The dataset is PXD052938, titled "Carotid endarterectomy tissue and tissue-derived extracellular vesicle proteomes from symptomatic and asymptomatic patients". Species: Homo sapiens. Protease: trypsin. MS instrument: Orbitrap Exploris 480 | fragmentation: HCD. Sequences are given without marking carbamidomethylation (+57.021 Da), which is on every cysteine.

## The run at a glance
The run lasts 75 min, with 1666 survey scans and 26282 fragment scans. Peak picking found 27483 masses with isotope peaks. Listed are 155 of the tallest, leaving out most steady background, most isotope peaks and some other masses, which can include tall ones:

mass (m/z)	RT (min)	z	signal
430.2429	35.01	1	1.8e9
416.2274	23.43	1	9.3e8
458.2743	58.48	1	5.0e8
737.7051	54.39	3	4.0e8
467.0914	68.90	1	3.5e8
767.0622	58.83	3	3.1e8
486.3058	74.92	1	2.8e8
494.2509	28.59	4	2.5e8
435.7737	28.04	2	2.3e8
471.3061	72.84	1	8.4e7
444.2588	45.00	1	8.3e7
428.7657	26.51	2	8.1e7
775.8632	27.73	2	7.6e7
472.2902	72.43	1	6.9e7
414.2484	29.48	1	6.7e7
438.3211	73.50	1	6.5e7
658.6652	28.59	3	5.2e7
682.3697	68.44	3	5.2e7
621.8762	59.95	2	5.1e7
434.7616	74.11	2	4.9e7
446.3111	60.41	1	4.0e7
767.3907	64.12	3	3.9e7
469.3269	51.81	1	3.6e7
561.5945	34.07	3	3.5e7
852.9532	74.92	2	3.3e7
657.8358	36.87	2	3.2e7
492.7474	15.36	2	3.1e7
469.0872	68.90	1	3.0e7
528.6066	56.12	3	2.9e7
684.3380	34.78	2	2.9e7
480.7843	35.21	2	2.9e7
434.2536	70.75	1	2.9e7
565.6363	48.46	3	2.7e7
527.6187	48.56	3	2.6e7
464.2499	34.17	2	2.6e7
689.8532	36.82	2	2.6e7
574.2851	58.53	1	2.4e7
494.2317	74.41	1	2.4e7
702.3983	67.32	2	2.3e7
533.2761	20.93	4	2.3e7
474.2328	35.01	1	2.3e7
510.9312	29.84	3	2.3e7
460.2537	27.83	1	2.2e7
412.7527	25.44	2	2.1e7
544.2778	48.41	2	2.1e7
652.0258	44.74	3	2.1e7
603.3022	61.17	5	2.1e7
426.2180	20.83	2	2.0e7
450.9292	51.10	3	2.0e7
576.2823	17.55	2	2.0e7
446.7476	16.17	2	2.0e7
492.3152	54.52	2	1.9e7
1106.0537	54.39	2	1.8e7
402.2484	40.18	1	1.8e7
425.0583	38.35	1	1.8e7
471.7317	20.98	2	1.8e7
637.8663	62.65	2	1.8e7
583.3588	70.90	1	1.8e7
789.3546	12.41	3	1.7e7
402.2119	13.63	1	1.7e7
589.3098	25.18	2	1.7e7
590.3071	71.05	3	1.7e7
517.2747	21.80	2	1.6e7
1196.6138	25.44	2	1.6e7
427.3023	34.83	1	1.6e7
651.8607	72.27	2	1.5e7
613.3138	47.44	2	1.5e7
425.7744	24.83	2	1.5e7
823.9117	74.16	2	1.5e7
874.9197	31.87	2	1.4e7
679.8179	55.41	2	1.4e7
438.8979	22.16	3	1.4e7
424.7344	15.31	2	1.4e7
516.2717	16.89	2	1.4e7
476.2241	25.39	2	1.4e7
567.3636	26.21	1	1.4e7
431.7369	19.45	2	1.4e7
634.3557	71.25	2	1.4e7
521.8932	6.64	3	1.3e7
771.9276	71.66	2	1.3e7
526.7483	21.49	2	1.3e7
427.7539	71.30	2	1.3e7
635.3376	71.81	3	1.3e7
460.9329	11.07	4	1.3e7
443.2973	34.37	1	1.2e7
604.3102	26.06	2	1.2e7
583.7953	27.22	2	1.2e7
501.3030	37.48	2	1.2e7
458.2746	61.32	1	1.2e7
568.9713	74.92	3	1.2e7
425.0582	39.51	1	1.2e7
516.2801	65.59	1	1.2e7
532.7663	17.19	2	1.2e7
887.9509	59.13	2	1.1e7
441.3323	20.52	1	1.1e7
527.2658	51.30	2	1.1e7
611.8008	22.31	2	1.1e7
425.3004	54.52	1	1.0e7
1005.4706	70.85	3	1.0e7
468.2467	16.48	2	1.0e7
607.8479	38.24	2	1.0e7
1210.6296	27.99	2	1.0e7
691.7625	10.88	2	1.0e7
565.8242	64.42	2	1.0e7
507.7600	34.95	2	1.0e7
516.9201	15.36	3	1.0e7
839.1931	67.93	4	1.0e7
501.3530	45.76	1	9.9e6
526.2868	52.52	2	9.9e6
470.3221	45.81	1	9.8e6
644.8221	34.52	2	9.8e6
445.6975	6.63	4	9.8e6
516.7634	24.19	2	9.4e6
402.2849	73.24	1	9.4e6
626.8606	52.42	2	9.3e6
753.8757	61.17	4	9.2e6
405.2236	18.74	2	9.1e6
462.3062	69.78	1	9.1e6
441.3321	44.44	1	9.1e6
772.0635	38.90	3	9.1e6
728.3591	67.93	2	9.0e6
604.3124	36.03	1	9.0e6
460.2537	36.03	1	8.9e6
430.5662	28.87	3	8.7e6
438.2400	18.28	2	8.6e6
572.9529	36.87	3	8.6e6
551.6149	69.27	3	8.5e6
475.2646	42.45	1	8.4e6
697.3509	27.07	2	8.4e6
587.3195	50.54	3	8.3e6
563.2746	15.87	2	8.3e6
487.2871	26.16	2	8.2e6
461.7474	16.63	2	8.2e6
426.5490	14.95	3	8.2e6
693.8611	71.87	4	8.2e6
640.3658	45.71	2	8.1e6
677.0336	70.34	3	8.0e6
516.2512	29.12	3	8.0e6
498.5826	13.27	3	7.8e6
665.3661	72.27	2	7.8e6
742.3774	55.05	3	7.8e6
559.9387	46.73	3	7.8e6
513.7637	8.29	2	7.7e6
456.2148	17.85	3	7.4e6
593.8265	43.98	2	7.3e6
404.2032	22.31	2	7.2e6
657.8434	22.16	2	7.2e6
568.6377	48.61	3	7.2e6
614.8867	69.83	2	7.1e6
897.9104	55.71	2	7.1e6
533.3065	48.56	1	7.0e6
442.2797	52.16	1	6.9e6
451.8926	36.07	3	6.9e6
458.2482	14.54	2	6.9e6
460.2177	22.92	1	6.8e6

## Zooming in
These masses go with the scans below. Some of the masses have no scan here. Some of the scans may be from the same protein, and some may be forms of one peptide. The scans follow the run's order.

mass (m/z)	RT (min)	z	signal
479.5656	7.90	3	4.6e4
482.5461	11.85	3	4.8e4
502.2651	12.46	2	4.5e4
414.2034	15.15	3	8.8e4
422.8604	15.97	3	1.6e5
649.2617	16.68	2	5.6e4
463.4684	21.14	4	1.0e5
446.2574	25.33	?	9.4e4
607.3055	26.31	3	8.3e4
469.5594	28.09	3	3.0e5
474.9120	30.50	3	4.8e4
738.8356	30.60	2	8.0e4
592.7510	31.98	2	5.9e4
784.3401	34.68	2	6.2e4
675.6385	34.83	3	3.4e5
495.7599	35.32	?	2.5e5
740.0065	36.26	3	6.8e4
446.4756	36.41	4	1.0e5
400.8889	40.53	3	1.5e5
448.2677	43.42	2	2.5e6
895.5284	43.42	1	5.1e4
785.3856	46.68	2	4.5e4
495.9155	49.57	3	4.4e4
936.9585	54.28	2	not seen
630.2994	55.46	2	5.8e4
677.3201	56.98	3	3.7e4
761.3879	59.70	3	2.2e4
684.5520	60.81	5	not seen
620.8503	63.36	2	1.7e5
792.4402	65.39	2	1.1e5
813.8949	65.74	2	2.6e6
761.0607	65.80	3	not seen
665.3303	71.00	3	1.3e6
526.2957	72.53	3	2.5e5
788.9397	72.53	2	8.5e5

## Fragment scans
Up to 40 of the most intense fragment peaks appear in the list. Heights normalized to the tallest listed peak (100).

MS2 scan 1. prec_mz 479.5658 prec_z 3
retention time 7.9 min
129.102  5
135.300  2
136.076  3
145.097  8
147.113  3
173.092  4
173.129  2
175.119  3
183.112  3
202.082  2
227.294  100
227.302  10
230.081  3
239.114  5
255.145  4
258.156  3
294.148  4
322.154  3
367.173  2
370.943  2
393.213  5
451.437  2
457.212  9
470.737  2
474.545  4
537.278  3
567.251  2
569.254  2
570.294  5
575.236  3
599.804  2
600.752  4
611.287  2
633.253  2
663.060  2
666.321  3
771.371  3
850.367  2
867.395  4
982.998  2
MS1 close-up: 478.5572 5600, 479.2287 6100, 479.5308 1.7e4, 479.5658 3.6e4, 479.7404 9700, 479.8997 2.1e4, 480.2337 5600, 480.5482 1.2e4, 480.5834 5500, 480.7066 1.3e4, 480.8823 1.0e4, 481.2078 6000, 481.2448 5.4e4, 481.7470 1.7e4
Ranked matches:
  VTHQAESNLYM[+15.9949]K (confidence 99%)
Protein: Calcitonin gene-related peptide type 1 receptor (CALCRL, Q16602)
What each peak is:
ion	m/z
y1-18	129.102
Y immonium	136.076
y1	147.113
a2	173.129
b2-18	183.112
y2	294.148
y9^3	367.173
y3-64	393.213
y3	457.212
b5	537.278
y4	570.294
b6	666.321
y6	771.371
b8-17	850.367
b8	867.395

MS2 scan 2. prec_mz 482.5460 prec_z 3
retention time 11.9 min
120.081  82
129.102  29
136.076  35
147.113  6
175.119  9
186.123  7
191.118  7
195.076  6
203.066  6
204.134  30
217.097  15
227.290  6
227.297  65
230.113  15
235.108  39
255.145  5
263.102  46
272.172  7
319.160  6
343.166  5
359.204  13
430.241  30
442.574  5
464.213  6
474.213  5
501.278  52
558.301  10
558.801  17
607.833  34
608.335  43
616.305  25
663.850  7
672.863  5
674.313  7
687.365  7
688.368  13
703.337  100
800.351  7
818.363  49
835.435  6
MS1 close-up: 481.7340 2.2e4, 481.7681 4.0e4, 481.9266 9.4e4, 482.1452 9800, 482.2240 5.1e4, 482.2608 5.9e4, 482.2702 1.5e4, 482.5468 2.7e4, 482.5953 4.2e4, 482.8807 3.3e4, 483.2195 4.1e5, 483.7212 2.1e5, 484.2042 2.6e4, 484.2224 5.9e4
Ranked matches: unassigned

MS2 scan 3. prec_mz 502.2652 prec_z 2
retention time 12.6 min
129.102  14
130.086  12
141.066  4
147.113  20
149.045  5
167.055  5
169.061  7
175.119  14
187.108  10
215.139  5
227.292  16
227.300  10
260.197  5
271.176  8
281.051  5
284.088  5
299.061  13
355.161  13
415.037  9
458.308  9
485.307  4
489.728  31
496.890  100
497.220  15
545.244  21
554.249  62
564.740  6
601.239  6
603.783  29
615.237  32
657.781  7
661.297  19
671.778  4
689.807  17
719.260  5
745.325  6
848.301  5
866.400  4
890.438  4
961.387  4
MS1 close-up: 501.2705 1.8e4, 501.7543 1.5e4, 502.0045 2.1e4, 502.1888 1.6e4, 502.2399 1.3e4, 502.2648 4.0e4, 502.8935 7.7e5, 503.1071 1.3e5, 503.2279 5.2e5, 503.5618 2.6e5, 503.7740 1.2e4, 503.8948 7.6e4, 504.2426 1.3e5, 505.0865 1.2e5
Ranked matches:
  ISM[+15.9949]INNPAK (confidence 90%)
Protein: UDP-glucose:glycoprotein glucosyltransferase 1 (UGGT1, Q9NYU2)
What each peak is:
ion	m/z
y1-18	129.102
y1-17	130.086
y1	147.113
y8	890.438

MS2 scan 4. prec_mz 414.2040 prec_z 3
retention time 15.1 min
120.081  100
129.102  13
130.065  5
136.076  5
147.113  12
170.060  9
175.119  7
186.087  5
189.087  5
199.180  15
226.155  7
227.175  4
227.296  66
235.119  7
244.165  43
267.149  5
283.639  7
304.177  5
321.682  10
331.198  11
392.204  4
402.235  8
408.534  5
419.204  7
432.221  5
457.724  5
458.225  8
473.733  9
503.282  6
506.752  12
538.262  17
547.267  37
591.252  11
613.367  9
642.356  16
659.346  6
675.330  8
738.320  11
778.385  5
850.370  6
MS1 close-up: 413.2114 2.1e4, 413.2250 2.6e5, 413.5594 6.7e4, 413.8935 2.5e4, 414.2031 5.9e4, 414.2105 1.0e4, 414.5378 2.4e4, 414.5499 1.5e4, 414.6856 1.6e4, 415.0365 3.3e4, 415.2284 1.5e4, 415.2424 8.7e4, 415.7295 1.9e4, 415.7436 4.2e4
Ranked matches:
  FFRN[+0.9840]GDTASPK (confidence 98%)
Protein: Protein disulfide-isomerase (P4HB, P07237)
What each peak is:
ion	m/z
F immonium	120.081
y1-18	129.102
y1	147.113
y2-18	226.155
y2	244.165
a2	267.149
b4^2	283.639
int. FR	304.177
y3	331.198
y4	402.235
int. FRN[+0.9840]	419.204
y9^2	473.733
y5	503.282
y10-18^2	538.262
y10^2	547.267
y7	675.330
b6	738.320

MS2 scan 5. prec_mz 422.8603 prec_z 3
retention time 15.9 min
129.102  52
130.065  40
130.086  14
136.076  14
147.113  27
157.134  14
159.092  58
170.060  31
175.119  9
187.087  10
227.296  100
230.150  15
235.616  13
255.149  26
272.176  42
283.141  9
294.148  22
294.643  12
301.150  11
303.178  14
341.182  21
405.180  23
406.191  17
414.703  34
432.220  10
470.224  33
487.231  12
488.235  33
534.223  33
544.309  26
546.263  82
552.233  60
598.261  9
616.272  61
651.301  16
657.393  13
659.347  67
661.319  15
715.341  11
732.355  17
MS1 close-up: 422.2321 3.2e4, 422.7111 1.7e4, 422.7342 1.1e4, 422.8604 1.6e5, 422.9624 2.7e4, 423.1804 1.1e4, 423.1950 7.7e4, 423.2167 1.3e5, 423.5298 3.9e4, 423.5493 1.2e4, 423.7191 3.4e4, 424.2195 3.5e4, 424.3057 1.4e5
Ranked matches:
  DGKWEVEEM[+15.9949]K (confidence 99%)
Protein: Calnexin (CANX, P27824)
What each peak is:
ion	m/z
y1-18	129.102
y1-17	130.086
y1	147.113
W immonium	159.092
y2-64	230.150
b3-18	283.141
y2	294.148
b3	301.150
y3-18	405.180
b4	487.231
y4-64	488.235
y4-18	534.223
y4	552.233
b5-18	598.261
b5	616.272
y5	651.301
b6	715.341

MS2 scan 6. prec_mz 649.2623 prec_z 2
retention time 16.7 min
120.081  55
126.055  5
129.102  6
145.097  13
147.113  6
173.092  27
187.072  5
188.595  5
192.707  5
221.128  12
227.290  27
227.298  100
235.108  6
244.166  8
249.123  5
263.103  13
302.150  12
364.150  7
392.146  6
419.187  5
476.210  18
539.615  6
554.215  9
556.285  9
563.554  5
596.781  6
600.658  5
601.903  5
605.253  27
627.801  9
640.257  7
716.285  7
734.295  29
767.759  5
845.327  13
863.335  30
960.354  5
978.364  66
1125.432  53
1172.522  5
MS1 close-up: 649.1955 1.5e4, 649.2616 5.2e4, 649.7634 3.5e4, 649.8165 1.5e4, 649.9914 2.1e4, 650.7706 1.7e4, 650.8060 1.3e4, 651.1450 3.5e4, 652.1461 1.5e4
Ranked matches:
  ATFDEEEGRDE (confidence 99%)
Protein: Band 3 anion transport protein (SLC4A1, P02730)
What each peak is:
ion	m/z
F immonium	120.081
a2	145.097
b2	173.092
int. EG	187.072
int. TF-28	221.128
int. FD-28	235.108
int. TF	249.123
int. FD	263.103
b3-18	302.150
int. TFD	364.150
int. FDE	392.146
y3	419.187
y4	476.210
y9-18^2	554.215
y5	605.253
precursor-18^2	640.257
y6-18	716.285
y6	734.295
y7-18	845.327
y7	863.335
y8-18	960.354
y8	978.364
y9	1125.432

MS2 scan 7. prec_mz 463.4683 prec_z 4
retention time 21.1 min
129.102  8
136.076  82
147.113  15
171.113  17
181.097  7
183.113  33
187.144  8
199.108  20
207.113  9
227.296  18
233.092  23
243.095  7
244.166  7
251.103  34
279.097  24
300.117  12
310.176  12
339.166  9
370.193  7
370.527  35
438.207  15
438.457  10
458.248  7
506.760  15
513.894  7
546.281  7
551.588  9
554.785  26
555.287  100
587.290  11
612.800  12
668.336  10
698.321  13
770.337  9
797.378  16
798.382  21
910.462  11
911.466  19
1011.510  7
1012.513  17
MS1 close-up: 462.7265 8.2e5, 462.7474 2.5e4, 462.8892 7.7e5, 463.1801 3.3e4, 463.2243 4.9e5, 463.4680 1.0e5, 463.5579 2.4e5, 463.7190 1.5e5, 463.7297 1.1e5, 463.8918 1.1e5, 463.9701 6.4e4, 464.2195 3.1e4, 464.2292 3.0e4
Ranked matches: no reliable match

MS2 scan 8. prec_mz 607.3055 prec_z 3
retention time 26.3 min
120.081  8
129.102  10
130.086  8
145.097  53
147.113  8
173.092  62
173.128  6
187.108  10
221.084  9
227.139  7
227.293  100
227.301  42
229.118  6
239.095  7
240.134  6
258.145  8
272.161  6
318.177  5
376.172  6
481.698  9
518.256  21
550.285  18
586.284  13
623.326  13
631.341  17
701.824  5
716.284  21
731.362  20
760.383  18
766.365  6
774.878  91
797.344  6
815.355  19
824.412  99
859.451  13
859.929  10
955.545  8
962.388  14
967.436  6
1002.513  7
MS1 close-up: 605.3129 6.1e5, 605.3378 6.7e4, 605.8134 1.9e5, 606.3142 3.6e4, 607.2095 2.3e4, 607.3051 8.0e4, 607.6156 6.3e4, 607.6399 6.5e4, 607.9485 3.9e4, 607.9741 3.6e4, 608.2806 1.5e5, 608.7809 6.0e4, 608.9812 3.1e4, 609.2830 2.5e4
Ranked matches:
  TAVSSELRTEVEENQK (confidence 90%)
Protein: UDP-glucose:glycoprotein glucosyltransferase 1 (UGGT1, Q9NYU2)
What each peak is:
ion	m/z
y1-18	129.102
y1-17	130.086
a2	145.097
y1	147.113
b2	173.092
int. VS	187.108
int. EV	229.118
y2-17	258.145
b3	272.161
y4	518.256
y10^2	623.326
y12^2	731.362
y13-17^2	766.365
y13^2	774.878
y14^2	824.412
y15^2	859.929
Likely also present: EERGDEVM[+15.9949]VELAENGK/3 at m/z 607.62, with y3 318.177, y6 631.341, b6 716.284, y7 760.383, b7 815.355, y8 859.451, b8 962.388

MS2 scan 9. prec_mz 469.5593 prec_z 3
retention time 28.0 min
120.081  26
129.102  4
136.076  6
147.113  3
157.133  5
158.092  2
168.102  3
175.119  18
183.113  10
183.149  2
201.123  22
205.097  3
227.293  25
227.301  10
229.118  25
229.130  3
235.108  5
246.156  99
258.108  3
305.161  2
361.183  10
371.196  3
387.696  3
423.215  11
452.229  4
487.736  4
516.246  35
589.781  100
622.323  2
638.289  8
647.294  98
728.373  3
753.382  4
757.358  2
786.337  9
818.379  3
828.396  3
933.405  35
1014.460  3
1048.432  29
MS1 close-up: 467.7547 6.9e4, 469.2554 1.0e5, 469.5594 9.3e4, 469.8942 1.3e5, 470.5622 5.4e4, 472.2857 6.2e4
Ranked matches:
  IDFGEAARADDAR (confidence 99%)
Protein: Guanine nucleotide-binding protein G(i) subunit alpha-3 (GNAI3, P08754)
What each peak is:
ion	m/z
F immonium	120.081
y1-17	158.092
y1	175.119
a2	201.123
int. FG	205.097
b2	229.118
y2-17	229.130
y2	246.156
int. GEA	258.108
y3	361.183
y7^2	387.696
y8^2	423.215
y9^2	487.736
y10^2	516.246
y11^2	589.781
y12-18^2	638.289
y12^2	647.294
y7-17	757.358
y8-17	828.396
y10-17	1014.460

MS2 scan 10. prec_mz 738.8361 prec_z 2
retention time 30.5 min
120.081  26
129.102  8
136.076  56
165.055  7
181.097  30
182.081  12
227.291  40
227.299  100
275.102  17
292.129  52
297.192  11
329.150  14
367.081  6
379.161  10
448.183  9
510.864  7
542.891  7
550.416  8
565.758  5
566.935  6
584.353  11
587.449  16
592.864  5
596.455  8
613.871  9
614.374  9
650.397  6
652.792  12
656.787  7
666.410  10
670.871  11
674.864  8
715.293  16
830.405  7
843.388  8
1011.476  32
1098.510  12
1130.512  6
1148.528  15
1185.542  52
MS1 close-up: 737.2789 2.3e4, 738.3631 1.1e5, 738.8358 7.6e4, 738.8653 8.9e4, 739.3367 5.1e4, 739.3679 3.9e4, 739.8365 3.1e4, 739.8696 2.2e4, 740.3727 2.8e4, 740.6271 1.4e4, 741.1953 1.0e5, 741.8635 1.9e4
Ranked matches:
  YQSSPAKPDSSFY (confidence 99%)
Protein: Band 3 anion transport protein (SLC4A1, P02730)
What each peak is:
ion	m/z
F immonium	120.081
Y immonium	136.076
y1	182.081
b2-17	275.102
b2	292.129
int. PAK	297.192
y2	329.150
b3	379.161
b4-18	448.183
b11-18^2	565.758
y6	715.293
y7	843.388
y9	1011.476
y10	1098.510
b11-18	1130.512
b11	1148.528
y11	1185.542

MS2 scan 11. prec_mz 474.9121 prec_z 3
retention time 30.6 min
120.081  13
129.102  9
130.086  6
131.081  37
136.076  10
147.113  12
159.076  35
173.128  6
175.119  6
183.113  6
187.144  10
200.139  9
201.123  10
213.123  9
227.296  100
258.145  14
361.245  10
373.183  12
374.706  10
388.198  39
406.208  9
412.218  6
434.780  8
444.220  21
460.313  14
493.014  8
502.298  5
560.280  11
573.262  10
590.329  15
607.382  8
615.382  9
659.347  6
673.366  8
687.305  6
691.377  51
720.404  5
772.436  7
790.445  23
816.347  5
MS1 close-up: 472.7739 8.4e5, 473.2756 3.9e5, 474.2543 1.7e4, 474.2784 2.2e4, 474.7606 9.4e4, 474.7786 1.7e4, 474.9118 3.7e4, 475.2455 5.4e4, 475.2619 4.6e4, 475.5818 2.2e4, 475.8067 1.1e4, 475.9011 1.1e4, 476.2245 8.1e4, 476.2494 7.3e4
Ranked matches:
  RTN[+0.9840]AENEFVTIK (confidence 90%)
Protein: Keratin, type II cytoskeletal 1 (KRT1, P04264) (or a close relative)
What each peak is:
ion	m/z
F immonium	120.081
y1-18	129.102
y1-17	130.086
y1	147.113
y3	361.245
b3	373.183
b4	444.220
y4	460.313
b5	573.262
y5	607.382
b6	687.305
b7	816.347

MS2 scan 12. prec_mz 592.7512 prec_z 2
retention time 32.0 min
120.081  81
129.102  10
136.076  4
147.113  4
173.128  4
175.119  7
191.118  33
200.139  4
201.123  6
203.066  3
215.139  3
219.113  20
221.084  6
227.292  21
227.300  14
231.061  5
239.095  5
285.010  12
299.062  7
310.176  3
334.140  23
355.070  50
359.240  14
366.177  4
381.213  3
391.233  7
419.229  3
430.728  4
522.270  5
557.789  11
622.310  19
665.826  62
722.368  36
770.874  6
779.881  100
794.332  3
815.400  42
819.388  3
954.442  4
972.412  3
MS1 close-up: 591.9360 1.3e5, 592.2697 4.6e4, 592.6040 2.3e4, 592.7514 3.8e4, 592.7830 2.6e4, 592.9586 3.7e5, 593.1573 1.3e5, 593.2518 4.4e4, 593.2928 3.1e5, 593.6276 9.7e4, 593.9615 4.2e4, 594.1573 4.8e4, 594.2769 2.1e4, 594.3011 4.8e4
Ranked matches:
  DDTDDEIAKY (confidence 40%)
  none of these (confidence 60%)
Protein: Calnexin (CANX, P27824), if the peptide is right
What each peak is:
ion	m/z
Y immonium	136.076
a2	203.066
b2	231.061
y2	310.176
y3	381.213
y8	954.442

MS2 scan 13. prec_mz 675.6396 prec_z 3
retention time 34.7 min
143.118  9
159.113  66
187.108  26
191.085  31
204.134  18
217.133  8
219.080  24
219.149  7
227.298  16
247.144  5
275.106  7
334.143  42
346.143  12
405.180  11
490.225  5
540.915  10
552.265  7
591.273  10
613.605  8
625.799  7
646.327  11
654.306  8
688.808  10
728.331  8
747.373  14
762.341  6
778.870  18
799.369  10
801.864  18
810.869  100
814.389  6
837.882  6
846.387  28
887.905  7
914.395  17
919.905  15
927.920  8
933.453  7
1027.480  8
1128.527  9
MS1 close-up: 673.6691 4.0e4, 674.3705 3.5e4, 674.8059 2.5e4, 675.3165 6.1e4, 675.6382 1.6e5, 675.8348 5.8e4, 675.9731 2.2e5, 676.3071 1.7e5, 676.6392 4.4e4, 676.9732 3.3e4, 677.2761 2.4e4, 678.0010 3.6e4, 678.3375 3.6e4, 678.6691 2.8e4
Ranked matches:
  VASM[+15.9949]AQSAPSEAPSCSPFGK (confidence 60%)
  none of these (confidence 40%)
Protein: 55 kDa erythrocyte membrane protein (MPP1, Q00013), if the peptide is right
What each peak is:
ion	m/z
a2	143.118
y2-17	187.108
y2	204.134
b4	405.180
precursor-64^3	654.306
b8	762.341
y16-18^2	801.864
y16^2	810.869

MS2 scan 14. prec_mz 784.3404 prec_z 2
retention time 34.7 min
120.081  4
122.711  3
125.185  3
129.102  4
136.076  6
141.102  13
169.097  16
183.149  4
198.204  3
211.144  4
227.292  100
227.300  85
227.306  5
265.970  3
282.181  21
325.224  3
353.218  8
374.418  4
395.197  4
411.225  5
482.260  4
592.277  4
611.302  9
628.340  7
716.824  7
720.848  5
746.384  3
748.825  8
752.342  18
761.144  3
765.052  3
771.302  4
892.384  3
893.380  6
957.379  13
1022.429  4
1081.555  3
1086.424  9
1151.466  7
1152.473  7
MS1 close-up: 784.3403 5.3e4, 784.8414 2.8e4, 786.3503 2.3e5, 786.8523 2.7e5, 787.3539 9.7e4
Ranked matches:
  APLAEEWDNM[+15.9949]TM[+15.9949]K (confidence 99%)
Protein: Amine oxidase [flavin-containing] B (MAOB, P27338)
What each peak is:
ion	m/z
y1-18	129.102
a2	141.102
b2	169.097
b3	282.181
a4	325.224
b4	353.218
y3	395.197
int. PLAE	411.225
b5	482.260
y5-64	592.277
b6	611.302
y12-64^2	716.824
y12^2	748.825
precursor-64^2	752.342
y6	771.302
y7-64	893.380
y7	957.379
y8-64	1022.429
y8	1086.424
y9-64	1151.466
y9-64 M+1	1152.473

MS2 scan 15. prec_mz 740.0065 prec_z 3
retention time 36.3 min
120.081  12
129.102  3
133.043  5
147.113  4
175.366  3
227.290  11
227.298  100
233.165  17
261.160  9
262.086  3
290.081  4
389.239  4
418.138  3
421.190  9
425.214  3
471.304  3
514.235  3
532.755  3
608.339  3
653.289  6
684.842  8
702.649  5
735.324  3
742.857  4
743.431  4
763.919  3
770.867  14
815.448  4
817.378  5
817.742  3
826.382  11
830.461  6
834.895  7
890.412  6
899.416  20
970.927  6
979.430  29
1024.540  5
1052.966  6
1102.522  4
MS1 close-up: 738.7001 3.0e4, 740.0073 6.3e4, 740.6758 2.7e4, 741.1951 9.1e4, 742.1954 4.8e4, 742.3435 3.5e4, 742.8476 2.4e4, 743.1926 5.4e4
Ranked matches:
  LFCEQGDGGTEGHSPSGILEK (confidence 99%)
Protein: Band 3 anion transport protein (SLC4A1, P02730)
What each peak is:
ion	m/z
F immonium	120.081
y1-18	129.102
C(cam) immonium	133.043
y1	147.113
a2	233.165
b2	261.160
int. CE-28	262.086
int. CE	290.081
y3	389.239
int. CEQ	418.138
b3	421.190
y19^3	653.289
y14^2	684.842
y7	743.431
y16^2	770.867
y17-17^2	826.382
y8	830.461
y17^2	834.895
y18-18^2	890.412
y18^2	899.416
y19-17^2	970.927
y19^2	979.430
y10	1024.540
y20^2	1052.966

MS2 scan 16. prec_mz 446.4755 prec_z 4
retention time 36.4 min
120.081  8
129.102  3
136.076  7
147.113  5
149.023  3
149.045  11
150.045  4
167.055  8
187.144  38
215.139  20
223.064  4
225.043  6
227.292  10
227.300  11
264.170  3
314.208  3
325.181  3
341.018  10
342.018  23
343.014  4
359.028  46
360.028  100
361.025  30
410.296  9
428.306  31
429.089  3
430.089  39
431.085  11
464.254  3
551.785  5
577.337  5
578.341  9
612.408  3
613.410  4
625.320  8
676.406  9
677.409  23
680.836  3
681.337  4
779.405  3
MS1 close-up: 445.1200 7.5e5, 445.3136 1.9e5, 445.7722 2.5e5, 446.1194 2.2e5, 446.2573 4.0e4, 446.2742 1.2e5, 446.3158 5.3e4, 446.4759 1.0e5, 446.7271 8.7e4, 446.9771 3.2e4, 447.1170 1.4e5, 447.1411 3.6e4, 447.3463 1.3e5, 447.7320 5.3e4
Ranked matches:
  IEYQFFEDRHSAIK (confidence 60%)
  none of these (confidence 40%)
Protein: UDP-glucose:glycoprotein glucosyltransferase 1 (UGGT1, Q9NYU2), if the peptide is right
What each peak is:
ion	m/z
F immonium	120.081
y1-18	129.102
Y immonium	136.076
y1	147.113
a2	215.139
y3-17	314.208
y9^2	551.785
y10^2	625.320
y11-17^2	680.836
b5	681.337

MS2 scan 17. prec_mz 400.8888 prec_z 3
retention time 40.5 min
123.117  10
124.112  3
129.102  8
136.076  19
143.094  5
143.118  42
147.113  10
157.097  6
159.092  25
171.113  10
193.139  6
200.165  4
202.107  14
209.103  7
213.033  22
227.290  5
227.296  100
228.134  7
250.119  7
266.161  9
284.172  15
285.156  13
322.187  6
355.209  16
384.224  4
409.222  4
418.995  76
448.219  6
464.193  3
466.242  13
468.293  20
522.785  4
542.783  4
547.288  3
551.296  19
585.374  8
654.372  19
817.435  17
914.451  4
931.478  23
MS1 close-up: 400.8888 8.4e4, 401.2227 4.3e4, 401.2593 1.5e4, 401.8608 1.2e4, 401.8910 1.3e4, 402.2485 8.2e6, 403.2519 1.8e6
Ranked matches:
  VGINYWLAHK (confidence 99%)
Protein: Alpha-lactalbumin (LALBA, P00711, Bos taurus), a common contaminant
What each peak is:
ion	m/z
a2	129.102
Y immonium	136.076
y1	147.113
b2	157.097
W immonium	159.092
y2-18	266.161
y2	284.172
int. GIN	285.156
int. LAH	322.187
y3	355.209
b4	384.224
y6^2	409.222
int. GINY	448.219
int. NYW	464.193
y7^2	466.242
y4	468.293
y8^2	522.785
y9-17^2	542.783
b5	547.288
y9^2	551.296
y5	654.372
y6	817.435
y7-17	914.451
y7	931.478

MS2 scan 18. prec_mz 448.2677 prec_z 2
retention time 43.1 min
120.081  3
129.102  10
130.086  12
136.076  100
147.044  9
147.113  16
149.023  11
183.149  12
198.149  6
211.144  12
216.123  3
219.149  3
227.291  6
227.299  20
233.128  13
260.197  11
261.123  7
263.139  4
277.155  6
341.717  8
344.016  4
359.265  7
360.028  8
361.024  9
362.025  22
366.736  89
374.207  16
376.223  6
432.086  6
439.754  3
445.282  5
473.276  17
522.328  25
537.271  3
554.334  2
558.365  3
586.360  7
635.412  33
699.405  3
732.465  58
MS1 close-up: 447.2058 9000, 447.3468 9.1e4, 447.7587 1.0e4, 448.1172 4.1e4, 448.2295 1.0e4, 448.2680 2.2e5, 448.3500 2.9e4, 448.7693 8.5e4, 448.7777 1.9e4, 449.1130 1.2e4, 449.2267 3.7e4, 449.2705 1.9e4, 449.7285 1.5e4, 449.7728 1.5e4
Ranked matches:
  YPLYVLK (confidence 99%)
Protein: Carboxypeptidase B2 (CPB2, Q96IY4)
What each peak is:
ion	m/z
y1-18	129.102
y1-17	130.086
Y immonium	136.076
y1	147.113
int. PL-28	183.149
int. PL	211.144
a2	233.128
y2	260.197
b2	261.123
int. YV	263.139
int. LY	277.155
y3	359.265
y6^2	366.736
b3	374.207
int. LYV	376.223
precursor-17^2	439.754
int. PLYV	473.276
y4	522.328
b4	537.271
int. PLYVL	586.360
y5	635.412
y6	732.465

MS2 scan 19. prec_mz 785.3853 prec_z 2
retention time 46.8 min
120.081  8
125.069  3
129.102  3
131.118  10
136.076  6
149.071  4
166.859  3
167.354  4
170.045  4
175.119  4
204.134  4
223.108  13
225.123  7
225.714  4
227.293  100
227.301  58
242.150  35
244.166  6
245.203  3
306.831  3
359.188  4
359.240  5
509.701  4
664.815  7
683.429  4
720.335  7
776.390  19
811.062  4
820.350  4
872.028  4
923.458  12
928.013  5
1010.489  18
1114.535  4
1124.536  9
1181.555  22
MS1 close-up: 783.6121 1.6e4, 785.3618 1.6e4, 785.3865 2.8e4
Ranked matches:
  IQFGNSFSNSEALR (confidence 99%)
Protein: Calcitonin gene-related peptide type 1 receptor (CALCRL, Q16602)
What each peak is:
ion	m/z
F immonium	120.081
y1	175.119
b2-17	225.123
b2	242.150
y3	359.240
y12^2	664.815
y13-17^2	720.335
y7	776.390
y8	923.458
y9	1010.489
y10	1124.536
y11	1181.555

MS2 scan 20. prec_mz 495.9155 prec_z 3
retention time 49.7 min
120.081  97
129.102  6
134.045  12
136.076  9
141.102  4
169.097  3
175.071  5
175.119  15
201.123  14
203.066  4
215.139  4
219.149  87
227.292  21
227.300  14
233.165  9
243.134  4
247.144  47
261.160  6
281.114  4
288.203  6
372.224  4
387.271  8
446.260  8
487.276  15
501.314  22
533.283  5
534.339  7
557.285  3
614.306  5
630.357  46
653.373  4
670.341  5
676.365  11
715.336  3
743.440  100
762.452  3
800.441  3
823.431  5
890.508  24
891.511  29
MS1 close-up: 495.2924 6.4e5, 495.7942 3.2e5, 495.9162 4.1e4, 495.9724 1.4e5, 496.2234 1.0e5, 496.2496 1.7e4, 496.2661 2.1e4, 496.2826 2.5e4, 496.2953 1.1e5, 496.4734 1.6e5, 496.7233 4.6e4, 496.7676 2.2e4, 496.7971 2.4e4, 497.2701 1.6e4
Ranked matches: unidentified

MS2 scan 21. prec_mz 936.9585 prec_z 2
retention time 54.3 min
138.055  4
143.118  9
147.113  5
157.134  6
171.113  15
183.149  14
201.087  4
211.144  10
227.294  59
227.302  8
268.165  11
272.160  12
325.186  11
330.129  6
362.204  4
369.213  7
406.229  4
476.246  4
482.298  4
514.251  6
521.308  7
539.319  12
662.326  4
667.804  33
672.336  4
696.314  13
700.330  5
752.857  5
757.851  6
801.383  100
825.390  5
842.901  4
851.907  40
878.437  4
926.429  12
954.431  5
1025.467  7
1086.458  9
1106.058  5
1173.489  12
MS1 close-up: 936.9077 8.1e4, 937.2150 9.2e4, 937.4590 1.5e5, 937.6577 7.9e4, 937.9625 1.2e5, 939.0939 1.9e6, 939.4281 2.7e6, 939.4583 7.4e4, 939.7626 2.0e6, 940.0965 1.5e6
Ranked matches:
  AVTPLGPPDAEYWNSQK (confidence 99%)
Protein: HLA class II histocompatibility antigen, DQ beta 1 chain (HLA-DQB1, P01920)
What each peak is:
ion	m/z
a2	143.118
y1	147.113
b2	171.113
int. PL-28	183.149
int. AE	201.087
int. PL	211.144
int. PLG	268.165
b3	272.160
y3	362.204
b4	369.213
y4	476.246
b5	482.298
b6-18	521.308
b6	539.319
y5	662.326
y11^2	667.804
y12^2	696.314
y13^2	752.857
y14^2	801.383
y6	825.390
y15-18^2	842.901
y15^2	851.907
y7	954.431
y8	1025.467

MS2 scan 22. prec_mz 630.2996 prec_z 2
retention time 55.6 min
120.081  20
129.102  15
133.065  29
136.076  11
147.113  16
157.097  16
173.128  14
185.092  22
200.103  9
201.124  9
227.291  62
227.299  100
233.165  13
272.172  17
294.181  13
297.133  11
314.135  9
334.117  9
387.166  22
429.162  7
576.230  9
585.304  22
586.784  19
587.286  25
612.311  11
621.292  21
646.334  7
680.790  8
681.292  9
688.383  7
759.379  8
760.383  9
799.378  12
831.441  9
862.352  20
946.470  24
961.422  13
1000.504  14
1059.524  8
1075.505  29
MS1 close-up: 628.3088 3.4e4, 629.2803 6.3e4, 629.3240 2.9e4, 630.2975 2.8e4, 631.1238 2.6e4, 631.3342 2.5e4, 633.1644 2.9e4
Ranked matches:
  SPEDFVYQFK (confidence 99%)
Protein: HLA class II histocompatibility antigen, DQ beta 1 chain (HLA-DQB1, P01920)
What each peak is:
ion	m/z
F immonium	120.081
y1-18	129.102
Y immonium	136.076
y1	147.113
a2	157.097
b2	185.092
y2	294.181
b3	314.135
b4	429.162
b5	576.230
y4	585.304
y9^2	586.784
y9^2 M+1	587.286
precursor-18^2	621.292
y6	831.441
y7	946.470
y8	1075.505

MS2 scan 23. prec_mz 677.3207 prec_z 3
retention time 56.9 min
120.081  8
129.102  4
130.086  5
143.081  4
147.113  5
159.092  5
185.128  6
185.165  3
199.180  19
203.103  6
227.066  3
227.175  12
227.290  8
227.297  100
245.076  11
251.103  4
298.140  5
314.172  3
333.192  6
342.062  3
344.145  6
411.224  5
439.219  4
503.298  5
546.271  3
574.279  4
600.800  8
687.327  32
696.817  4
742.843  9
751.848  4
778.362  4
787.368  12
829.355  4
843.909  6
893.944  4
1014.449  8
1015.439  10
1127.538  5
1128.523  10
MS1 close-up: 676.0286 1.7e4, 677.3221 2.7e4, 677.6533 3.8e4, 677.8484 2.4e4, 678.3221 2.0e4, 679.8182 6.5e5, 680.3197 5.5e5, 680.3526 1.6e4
Ranked matches:
  EDVIAEPEGTHSFDGIWK (confidence 99%)
Protein: Caveolin-1 (CAV1, Q03135)
What each peak is:
ion	m/z
F immonium	120.081
y1-18	129.102
y1-17	130.086
y1	147.113
W immonium	159.092
b2-18	227.066
b2	245.076
int. AEP	298.140
int. IAE	314.172
y2	333.192
b3	344.145
int. IAEP	411.224
b4-18	439.219
y4	503.298
y10^2	574.279
y12^2	687.327
y13-18^2	742.843
y13^2	751.848
y14-18^2	778.362
y14^2	787.368
y15^2	843.909

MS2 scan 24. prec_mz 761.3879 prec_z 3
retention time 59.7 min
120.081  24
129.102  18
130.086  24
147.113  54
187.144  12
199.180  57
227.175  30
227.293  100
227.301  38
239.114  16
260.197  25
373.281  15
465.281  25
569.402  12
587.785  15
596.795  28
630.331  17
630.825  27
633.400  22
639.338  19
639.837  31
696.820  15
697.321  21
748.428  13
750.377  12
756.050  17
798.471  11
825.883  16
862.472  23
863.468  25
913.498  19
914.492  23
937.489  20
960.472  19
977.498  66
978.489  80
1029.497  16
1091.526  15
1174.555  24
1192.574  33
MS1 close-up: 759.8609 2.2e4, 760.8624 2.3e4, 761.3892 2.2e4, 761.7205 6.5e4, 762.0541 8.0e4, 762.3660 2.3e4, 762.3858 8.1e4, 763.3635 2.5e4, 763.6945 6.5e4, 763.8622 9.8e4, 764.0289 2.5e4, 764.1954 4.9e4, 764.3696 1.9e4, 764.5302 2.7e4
Ranked matches: unidentified

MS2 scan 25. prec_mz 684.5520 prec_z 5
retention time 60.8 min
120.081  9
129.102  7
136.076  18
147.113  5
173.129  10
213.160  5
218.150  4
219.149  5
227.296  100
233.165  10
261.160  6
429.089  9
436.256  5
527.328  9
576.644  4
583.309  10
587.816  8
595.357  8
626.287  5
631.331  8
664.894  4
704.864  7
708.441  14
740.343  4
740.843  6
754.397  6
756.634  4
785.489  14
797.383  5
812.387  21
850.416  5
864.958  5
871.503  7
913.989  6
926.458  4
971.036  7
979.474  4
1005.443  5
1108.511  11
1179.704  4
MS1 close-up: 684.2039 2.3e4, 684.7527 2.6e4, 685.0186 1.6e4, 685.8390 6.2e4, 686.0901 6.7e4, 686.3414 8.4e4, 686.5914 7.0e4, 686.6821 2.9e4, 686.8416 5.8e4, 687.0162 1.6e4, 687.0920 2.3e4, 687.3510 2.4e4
Ranked matches:
  LERPVIYIDQTRENVLVETLNHEM[+15.9949]YEAK (confidence 90%)
Protein: Amine oxidase [flavin-containing] B (MAOB, P27338)
What each peak is:
ion	m/z
y1-18	129.102
Y immonium	136.076
y1	147.113
y2	218.150
b7^2	436.256
b14^3	576.644
b5	595.357
y10^2	626.287
b6	708.441
y12^2	740.343
y12^2 M+1	740.843
y20^3	812.387
b7	871.503
b15^2	913.989

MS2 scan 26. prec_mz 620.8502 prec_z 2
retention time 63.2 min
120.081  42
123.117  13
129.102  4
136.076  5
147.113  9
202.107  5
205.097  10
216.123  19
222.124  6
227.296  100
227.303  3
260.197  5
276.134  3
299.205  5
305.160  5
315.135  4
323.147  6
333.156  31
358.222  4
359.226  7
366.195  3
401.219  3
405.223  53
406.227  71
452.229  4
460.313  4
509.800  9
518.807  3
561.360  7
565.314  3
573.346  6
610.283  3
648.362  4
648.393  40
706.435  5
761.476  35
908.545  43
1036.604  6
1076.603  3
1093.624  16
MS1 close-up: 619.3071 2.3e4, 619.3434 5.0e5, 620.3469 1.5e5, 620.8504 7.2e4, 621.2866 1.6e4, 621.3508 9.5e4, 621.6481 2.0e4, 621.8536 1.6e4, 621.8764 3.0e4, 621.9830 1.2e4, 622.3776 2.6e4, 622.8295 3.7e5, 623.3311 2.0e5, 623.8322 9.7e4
Ranked matches:
  FGQFLSTSLLK (confidence 99%)
Protein: Ecto-ADP-ribosyltransferase 4 (ART4, Q93070)
What each peak is:
ion	m/z
F immonium	120.081
y1-18	129.102
y1	147.113
b2	205.097
y2	260.197
int. QF	276.134
a3	305.160
b3	333.156
y4	460.313
y9-18^2	509.800
y9^2	518.807
y5	561.360
y6	648.393
y7	761.476
y8	908.545
y9	1036.604
y10-17	1076.603
y10	1093.624

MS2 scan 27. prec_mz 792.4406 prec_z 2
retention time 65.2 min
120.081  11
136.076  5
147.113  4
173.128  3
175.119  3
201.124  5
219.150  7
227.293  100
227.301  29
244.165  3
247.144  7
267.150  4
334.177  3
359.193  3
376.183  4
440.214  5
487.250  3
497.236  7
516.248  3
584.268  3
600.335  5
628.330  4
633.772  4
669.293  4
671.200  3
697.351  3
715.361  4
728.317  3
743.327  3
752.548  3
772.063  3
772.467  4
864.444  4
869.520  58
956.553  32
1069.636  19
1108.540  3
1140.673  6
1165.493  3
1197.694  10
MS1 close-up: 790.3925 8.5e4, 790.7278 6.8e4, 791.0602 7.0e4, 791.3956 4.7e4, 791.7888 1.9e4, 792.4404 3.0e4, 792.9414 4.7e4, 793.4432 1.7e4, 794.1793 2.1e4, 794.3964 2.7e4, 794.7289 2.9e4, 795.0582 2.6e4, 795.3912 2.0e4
Ranked matches:
  LGSEGALSPGGVASLLR (confidence 90%)
Protein: Complement C4-B (C4B, P0C0L5) (or a close relative)
What each peak is:
ion	m/z
y1	175.119
b6-18	497.236
a7	600.335
b7	628.330
b8-18	697.351
b8	715.361
y8	772.467
y9	869.520
y10	956.553
y11	1069.636
y12	1140.673
y13	1197.694

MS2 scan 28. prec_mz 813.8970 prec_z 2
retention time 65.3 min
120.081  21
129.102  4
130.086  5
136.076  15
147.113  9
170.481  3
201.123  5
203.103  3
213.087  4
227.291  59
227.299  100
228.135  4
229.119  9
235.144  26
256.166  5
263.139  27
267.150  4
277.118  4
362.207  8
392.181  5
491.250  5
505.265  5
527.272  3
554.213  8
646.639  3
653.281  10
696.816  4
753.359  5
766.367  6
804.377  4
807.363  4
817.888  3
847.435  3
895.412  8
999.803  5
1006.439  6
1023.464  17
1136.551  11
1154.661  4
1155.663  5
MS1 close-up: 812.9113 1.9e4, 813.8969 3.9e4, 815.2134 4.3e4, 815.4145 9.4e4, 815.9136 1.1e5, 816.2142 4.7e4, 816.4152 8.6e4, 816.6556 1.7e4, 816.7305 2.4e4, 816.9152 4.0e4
Ranked matches:
  VYVELQELVM[+31.9898]DEK (confidence 90%)
Protein: Band 3 anion transport protein (SLC4A1, P02730)
What each peak is:
ion	m/z
y1-18	129.102
y1-17	130.086
Y immonium	136.076
y1	147.113
a2	235.144
b2	263.139
b3	362.207
int. YVE	392.181
b4	491.250
int. YVEL	505.265
y4	554.213
y5	653.281
y6	766.367
y7	895.412
y8-17	1006.439
y8	1023.464
y9	1136.551

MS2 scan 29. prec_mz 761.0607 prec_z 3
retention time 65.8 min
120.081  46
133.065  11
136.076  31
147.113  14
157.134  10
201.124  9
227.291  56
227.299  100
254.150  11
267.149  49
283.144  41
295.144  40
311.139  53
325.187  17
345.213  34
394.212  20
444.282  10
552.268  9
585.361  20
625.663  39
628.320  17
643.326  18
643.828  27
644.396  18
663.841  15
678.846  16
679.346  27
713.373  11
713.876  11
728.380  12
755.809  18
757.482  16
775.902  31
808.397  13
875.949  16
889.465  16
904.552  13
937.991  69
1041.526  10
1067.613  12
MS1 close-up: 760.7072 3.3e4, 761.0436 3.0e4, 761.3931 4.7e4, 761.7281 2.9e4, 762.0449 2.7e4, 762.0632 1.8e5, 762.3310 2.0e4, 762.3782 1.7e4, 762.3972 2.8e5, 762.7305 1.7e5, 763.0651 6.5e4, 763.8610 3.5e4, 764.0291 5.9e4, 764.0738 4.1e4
Ranked matches:
  IAIDHNQM[+15.9949]FQYFITVVPTK (confidence 90%)
Protein: Endoplasmic reticulum-Golgi intermediate compartment protein 2 (ERGIC2, Q96RQ1)
What each peak is:
ion	m/z
F immonium	120.081
Y immonium	136.076
y1	147.113
a2	157.134
y3	345.213
y4	444.282
y6	644.396
y7	757.482
y8	904.552
y9	1067.613

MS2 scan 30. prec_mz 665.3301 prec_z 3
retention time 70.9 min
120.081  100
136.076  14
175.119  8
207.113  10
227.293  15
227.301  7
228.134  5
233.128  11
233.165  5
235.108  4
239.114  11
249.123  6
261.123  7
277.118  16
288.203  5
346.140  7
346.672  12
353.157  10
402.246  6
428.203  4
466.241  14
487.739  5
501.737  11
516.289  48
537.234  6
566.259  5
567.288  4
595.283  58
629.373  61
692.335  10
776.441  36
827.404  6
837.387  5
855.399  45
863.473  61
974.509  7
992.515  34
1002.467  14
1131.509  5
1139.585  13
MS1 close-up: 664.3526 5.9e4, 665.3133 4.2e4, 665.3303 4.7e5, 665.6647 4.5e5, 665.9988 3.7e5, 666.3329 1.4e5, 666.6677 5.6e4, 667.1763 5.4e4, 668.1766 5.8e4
Ranked matches:
  THNLEPYFESFINNLR (confidence 99%)
Protein: Keratin, type II cytoskeletal 1 (KRT1, P04264) (or a close relative)
What each peak is:
ion	m/z
F immonium	120.081
Y immonium	136.076
y1	175.119
int. SF-28	207.113
int. NL	228.134
int. PY-28	233.128
int. SF	235.108
b2	239.114
int. FE-28	249.123
int. PY	261.123
int. FE	277.118
y2	288.203
b6^2	346.672
b3	353.157
y3	402.246
b7^2	428.203
b4	466.241
b8^2	501.737
y4	516.289
int. EPYF	537.234
b9^2	566.259
a5	567.288
b5	595.283
y5	629.373
b6	692.335
y6	776.441
a7	827.404
b7-18	837.387
b7	855.399
y7	863.473
y8-18	974.509
y8	992.515
b8	1002.467
b9	1131.509
y9	1139.585

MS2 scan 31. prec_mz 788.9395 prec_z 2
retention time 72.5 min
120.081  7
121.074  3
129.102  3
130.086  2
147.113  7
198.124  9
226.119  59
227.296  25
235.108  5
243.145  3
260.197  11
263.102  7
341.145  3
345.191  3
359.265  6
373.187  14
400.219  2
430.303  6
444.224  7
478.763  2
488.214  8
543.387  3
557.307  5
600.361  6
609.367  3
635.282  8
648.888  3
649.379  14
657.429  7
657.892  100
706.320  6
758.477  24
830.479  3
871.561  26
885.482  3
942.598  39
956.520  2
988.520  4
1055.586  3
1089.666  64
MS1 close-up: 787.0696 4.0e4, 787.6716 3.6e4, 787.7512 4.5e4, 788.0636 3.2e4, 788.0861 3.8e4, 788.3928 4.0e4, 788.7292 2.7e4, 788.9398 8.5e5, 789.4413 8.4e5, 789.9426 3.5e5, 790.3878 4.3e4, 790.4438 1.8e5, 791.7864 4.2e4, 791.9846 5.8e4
Ranked matches:
  FDPQFALTNIAVLK (confidence 99%)
Protein: HLA class II histocompatibility antigen, DQ alpha 1 chain (HLA-DQA1, P01909)
What each peak is:
ion	m/z
F immonium	120.081
y1-18	129.102
y1-17	130.086
y1	147.113
int. PQ-28	198.124
int. PQ	226.119
a2	235.108
y2	260.197
b2	263.102
int. DPQ	341.145
y3	359.265
int. PQF	373.187
int. ALTN	400.219
y4	430.303
int. PQFA	444.224
b4	488.214
y5	543.387
int. PQFAL	557.307
y11-18^2	600.361
y11^2	609.367
b5	635.282
y12-18^2	648.888
y12-17^2	649.379
y6	657.429
y12^2	657.892
b6	706.320
y7	758.477
y8	871.561
y9	942.598
y10	1089.666

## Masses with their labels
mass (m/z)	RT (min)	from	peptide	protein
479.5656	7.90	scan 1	VTHQAESNLYM[+15.9949]K	CALCRL
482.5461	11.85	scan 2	unknown	-
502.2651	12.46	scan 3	ISM[+15.9949]INNPAK	UGGT1
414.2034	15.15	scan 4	FFRN[+0.9840]GDTASPK	P4HB
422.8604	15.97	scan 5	DGKWEVEEM[+15.9949]K	CANX
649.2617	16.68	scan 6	ATFDEEEGRDE	SLC4A1
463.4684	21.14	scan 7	unknown	-
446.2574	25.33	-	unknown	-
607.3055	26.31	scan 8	TAVSSELRTEVEENQK	UGGT1
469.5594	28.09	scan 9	IDFGEAARADDAR	GNAI3
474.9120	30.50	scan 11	RTN[+0.9840]AENEFVTIK	KRT1 (or a close relative)
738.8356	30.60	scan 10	YQSSPAKPDSSFY	SLC4A1
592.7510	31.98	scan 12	DDTDDEIAKY (only a guess)	CANX, if the peptide is right
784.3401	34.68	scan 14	APLAEEWDNM[+15.9949]TM[+15.9949]K	MAOB
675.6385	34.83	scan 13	VASM[+15.9949]AQSAPSEAPSCSPFGK (uncertain)	MPP1, if the peptide is right
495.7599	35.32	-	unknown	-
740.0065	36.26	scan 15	LFCEQGDGGTEGHSPSGILEK	SLC4A1
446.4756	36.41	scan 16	IEYQFFEDRHSAIK (uncertain)	UGGT1, if the peptide is right
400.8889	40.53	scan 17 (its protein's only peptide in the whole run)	VGINYWLAHK	LALBA of Bos taurus, a contaminant (rests on one peptide)
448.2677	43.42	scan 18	YPLYVLK	CPB2
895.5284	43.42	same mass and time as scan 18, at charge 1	YPLYVLK	CPB2
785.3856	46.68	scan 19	IQFGNSFSNSEALR	CALCRL
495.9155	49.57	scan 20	unknown	-
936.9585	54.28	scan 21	AVTPLGPPDAEYWNSQK	HLA-DQB1
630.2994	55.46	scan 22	SPEDFVYQFK	HLA-DQB1
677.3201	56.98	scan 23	EDVIAEPEGTHSFDGIWK	CAV1
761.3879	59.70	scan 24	unknown	-
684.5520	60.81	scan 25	LERPVIYIDQTRENVLVETLNHEM[+15.9949]YEAK	MAOB
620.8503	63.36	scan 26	FGQFLSTSLLK	ART4
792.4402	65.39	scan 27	LGSEGALSPGGVASLLR	C4B (or a close relative)
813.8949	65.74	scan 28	VYVELQELVM[+31.9898]DEK	SLC4A1
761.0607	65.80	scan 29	IAIDHNQM[+15.9949]FQYFITVVPTK	ERGIC2
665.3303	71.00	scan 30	THNLEPYFESFINNLR	KRT1 (or a close relative)
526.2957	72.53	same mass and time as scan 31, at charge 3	FDPQFALTNIAVLK	HLA-DQA1
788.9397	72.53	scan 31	FDPQFALTNIAVLK	HLA-DQA1

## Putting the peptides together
- Scans 1 and 19: 2 peptides of Calcitonin gene-related peptide type 1 receptor (CALCRL, Q16602). These scans cover residues 322-333 and 404-417 of its 461 residues.
- Scans 3 and 8: 2 peptides of UDP-glucose:glycoprotein glucosyltransferase 1 (UGGT1, Q9NYU2). These scans cover residues 363-378 and 793-801 of its 1555 residues. Scan 16 may belong here too.
- Scans 6, 10, 15 and 28: 4 peptides of Band 3 anion transport protein (SLC4A1, P02730). These scans cover residues 57-69, 199-219, 347-359 and 893-903 of its 911 residues.
- Scans 11 and 30: 2 peptides of Keratin, type II cytoskeletal 1 (KRT1, P04264). These scans cover residues 224-239 and 277-288 of its 644 residues.
- Scans 14 and 25: 2 peptides of Amine oxidase [flavin-containing] B (MAOB, P27338). These scans cover residues 137-149 and 231-258 of its 520 residues.
- Scans 21 and 22: 2 peptides of HLA class II histocompatibility antigen, DQ beta 1 chain (HLA-DQB1, P01920). These scans cover residues 35-44 and 81-97 of its 261 residues.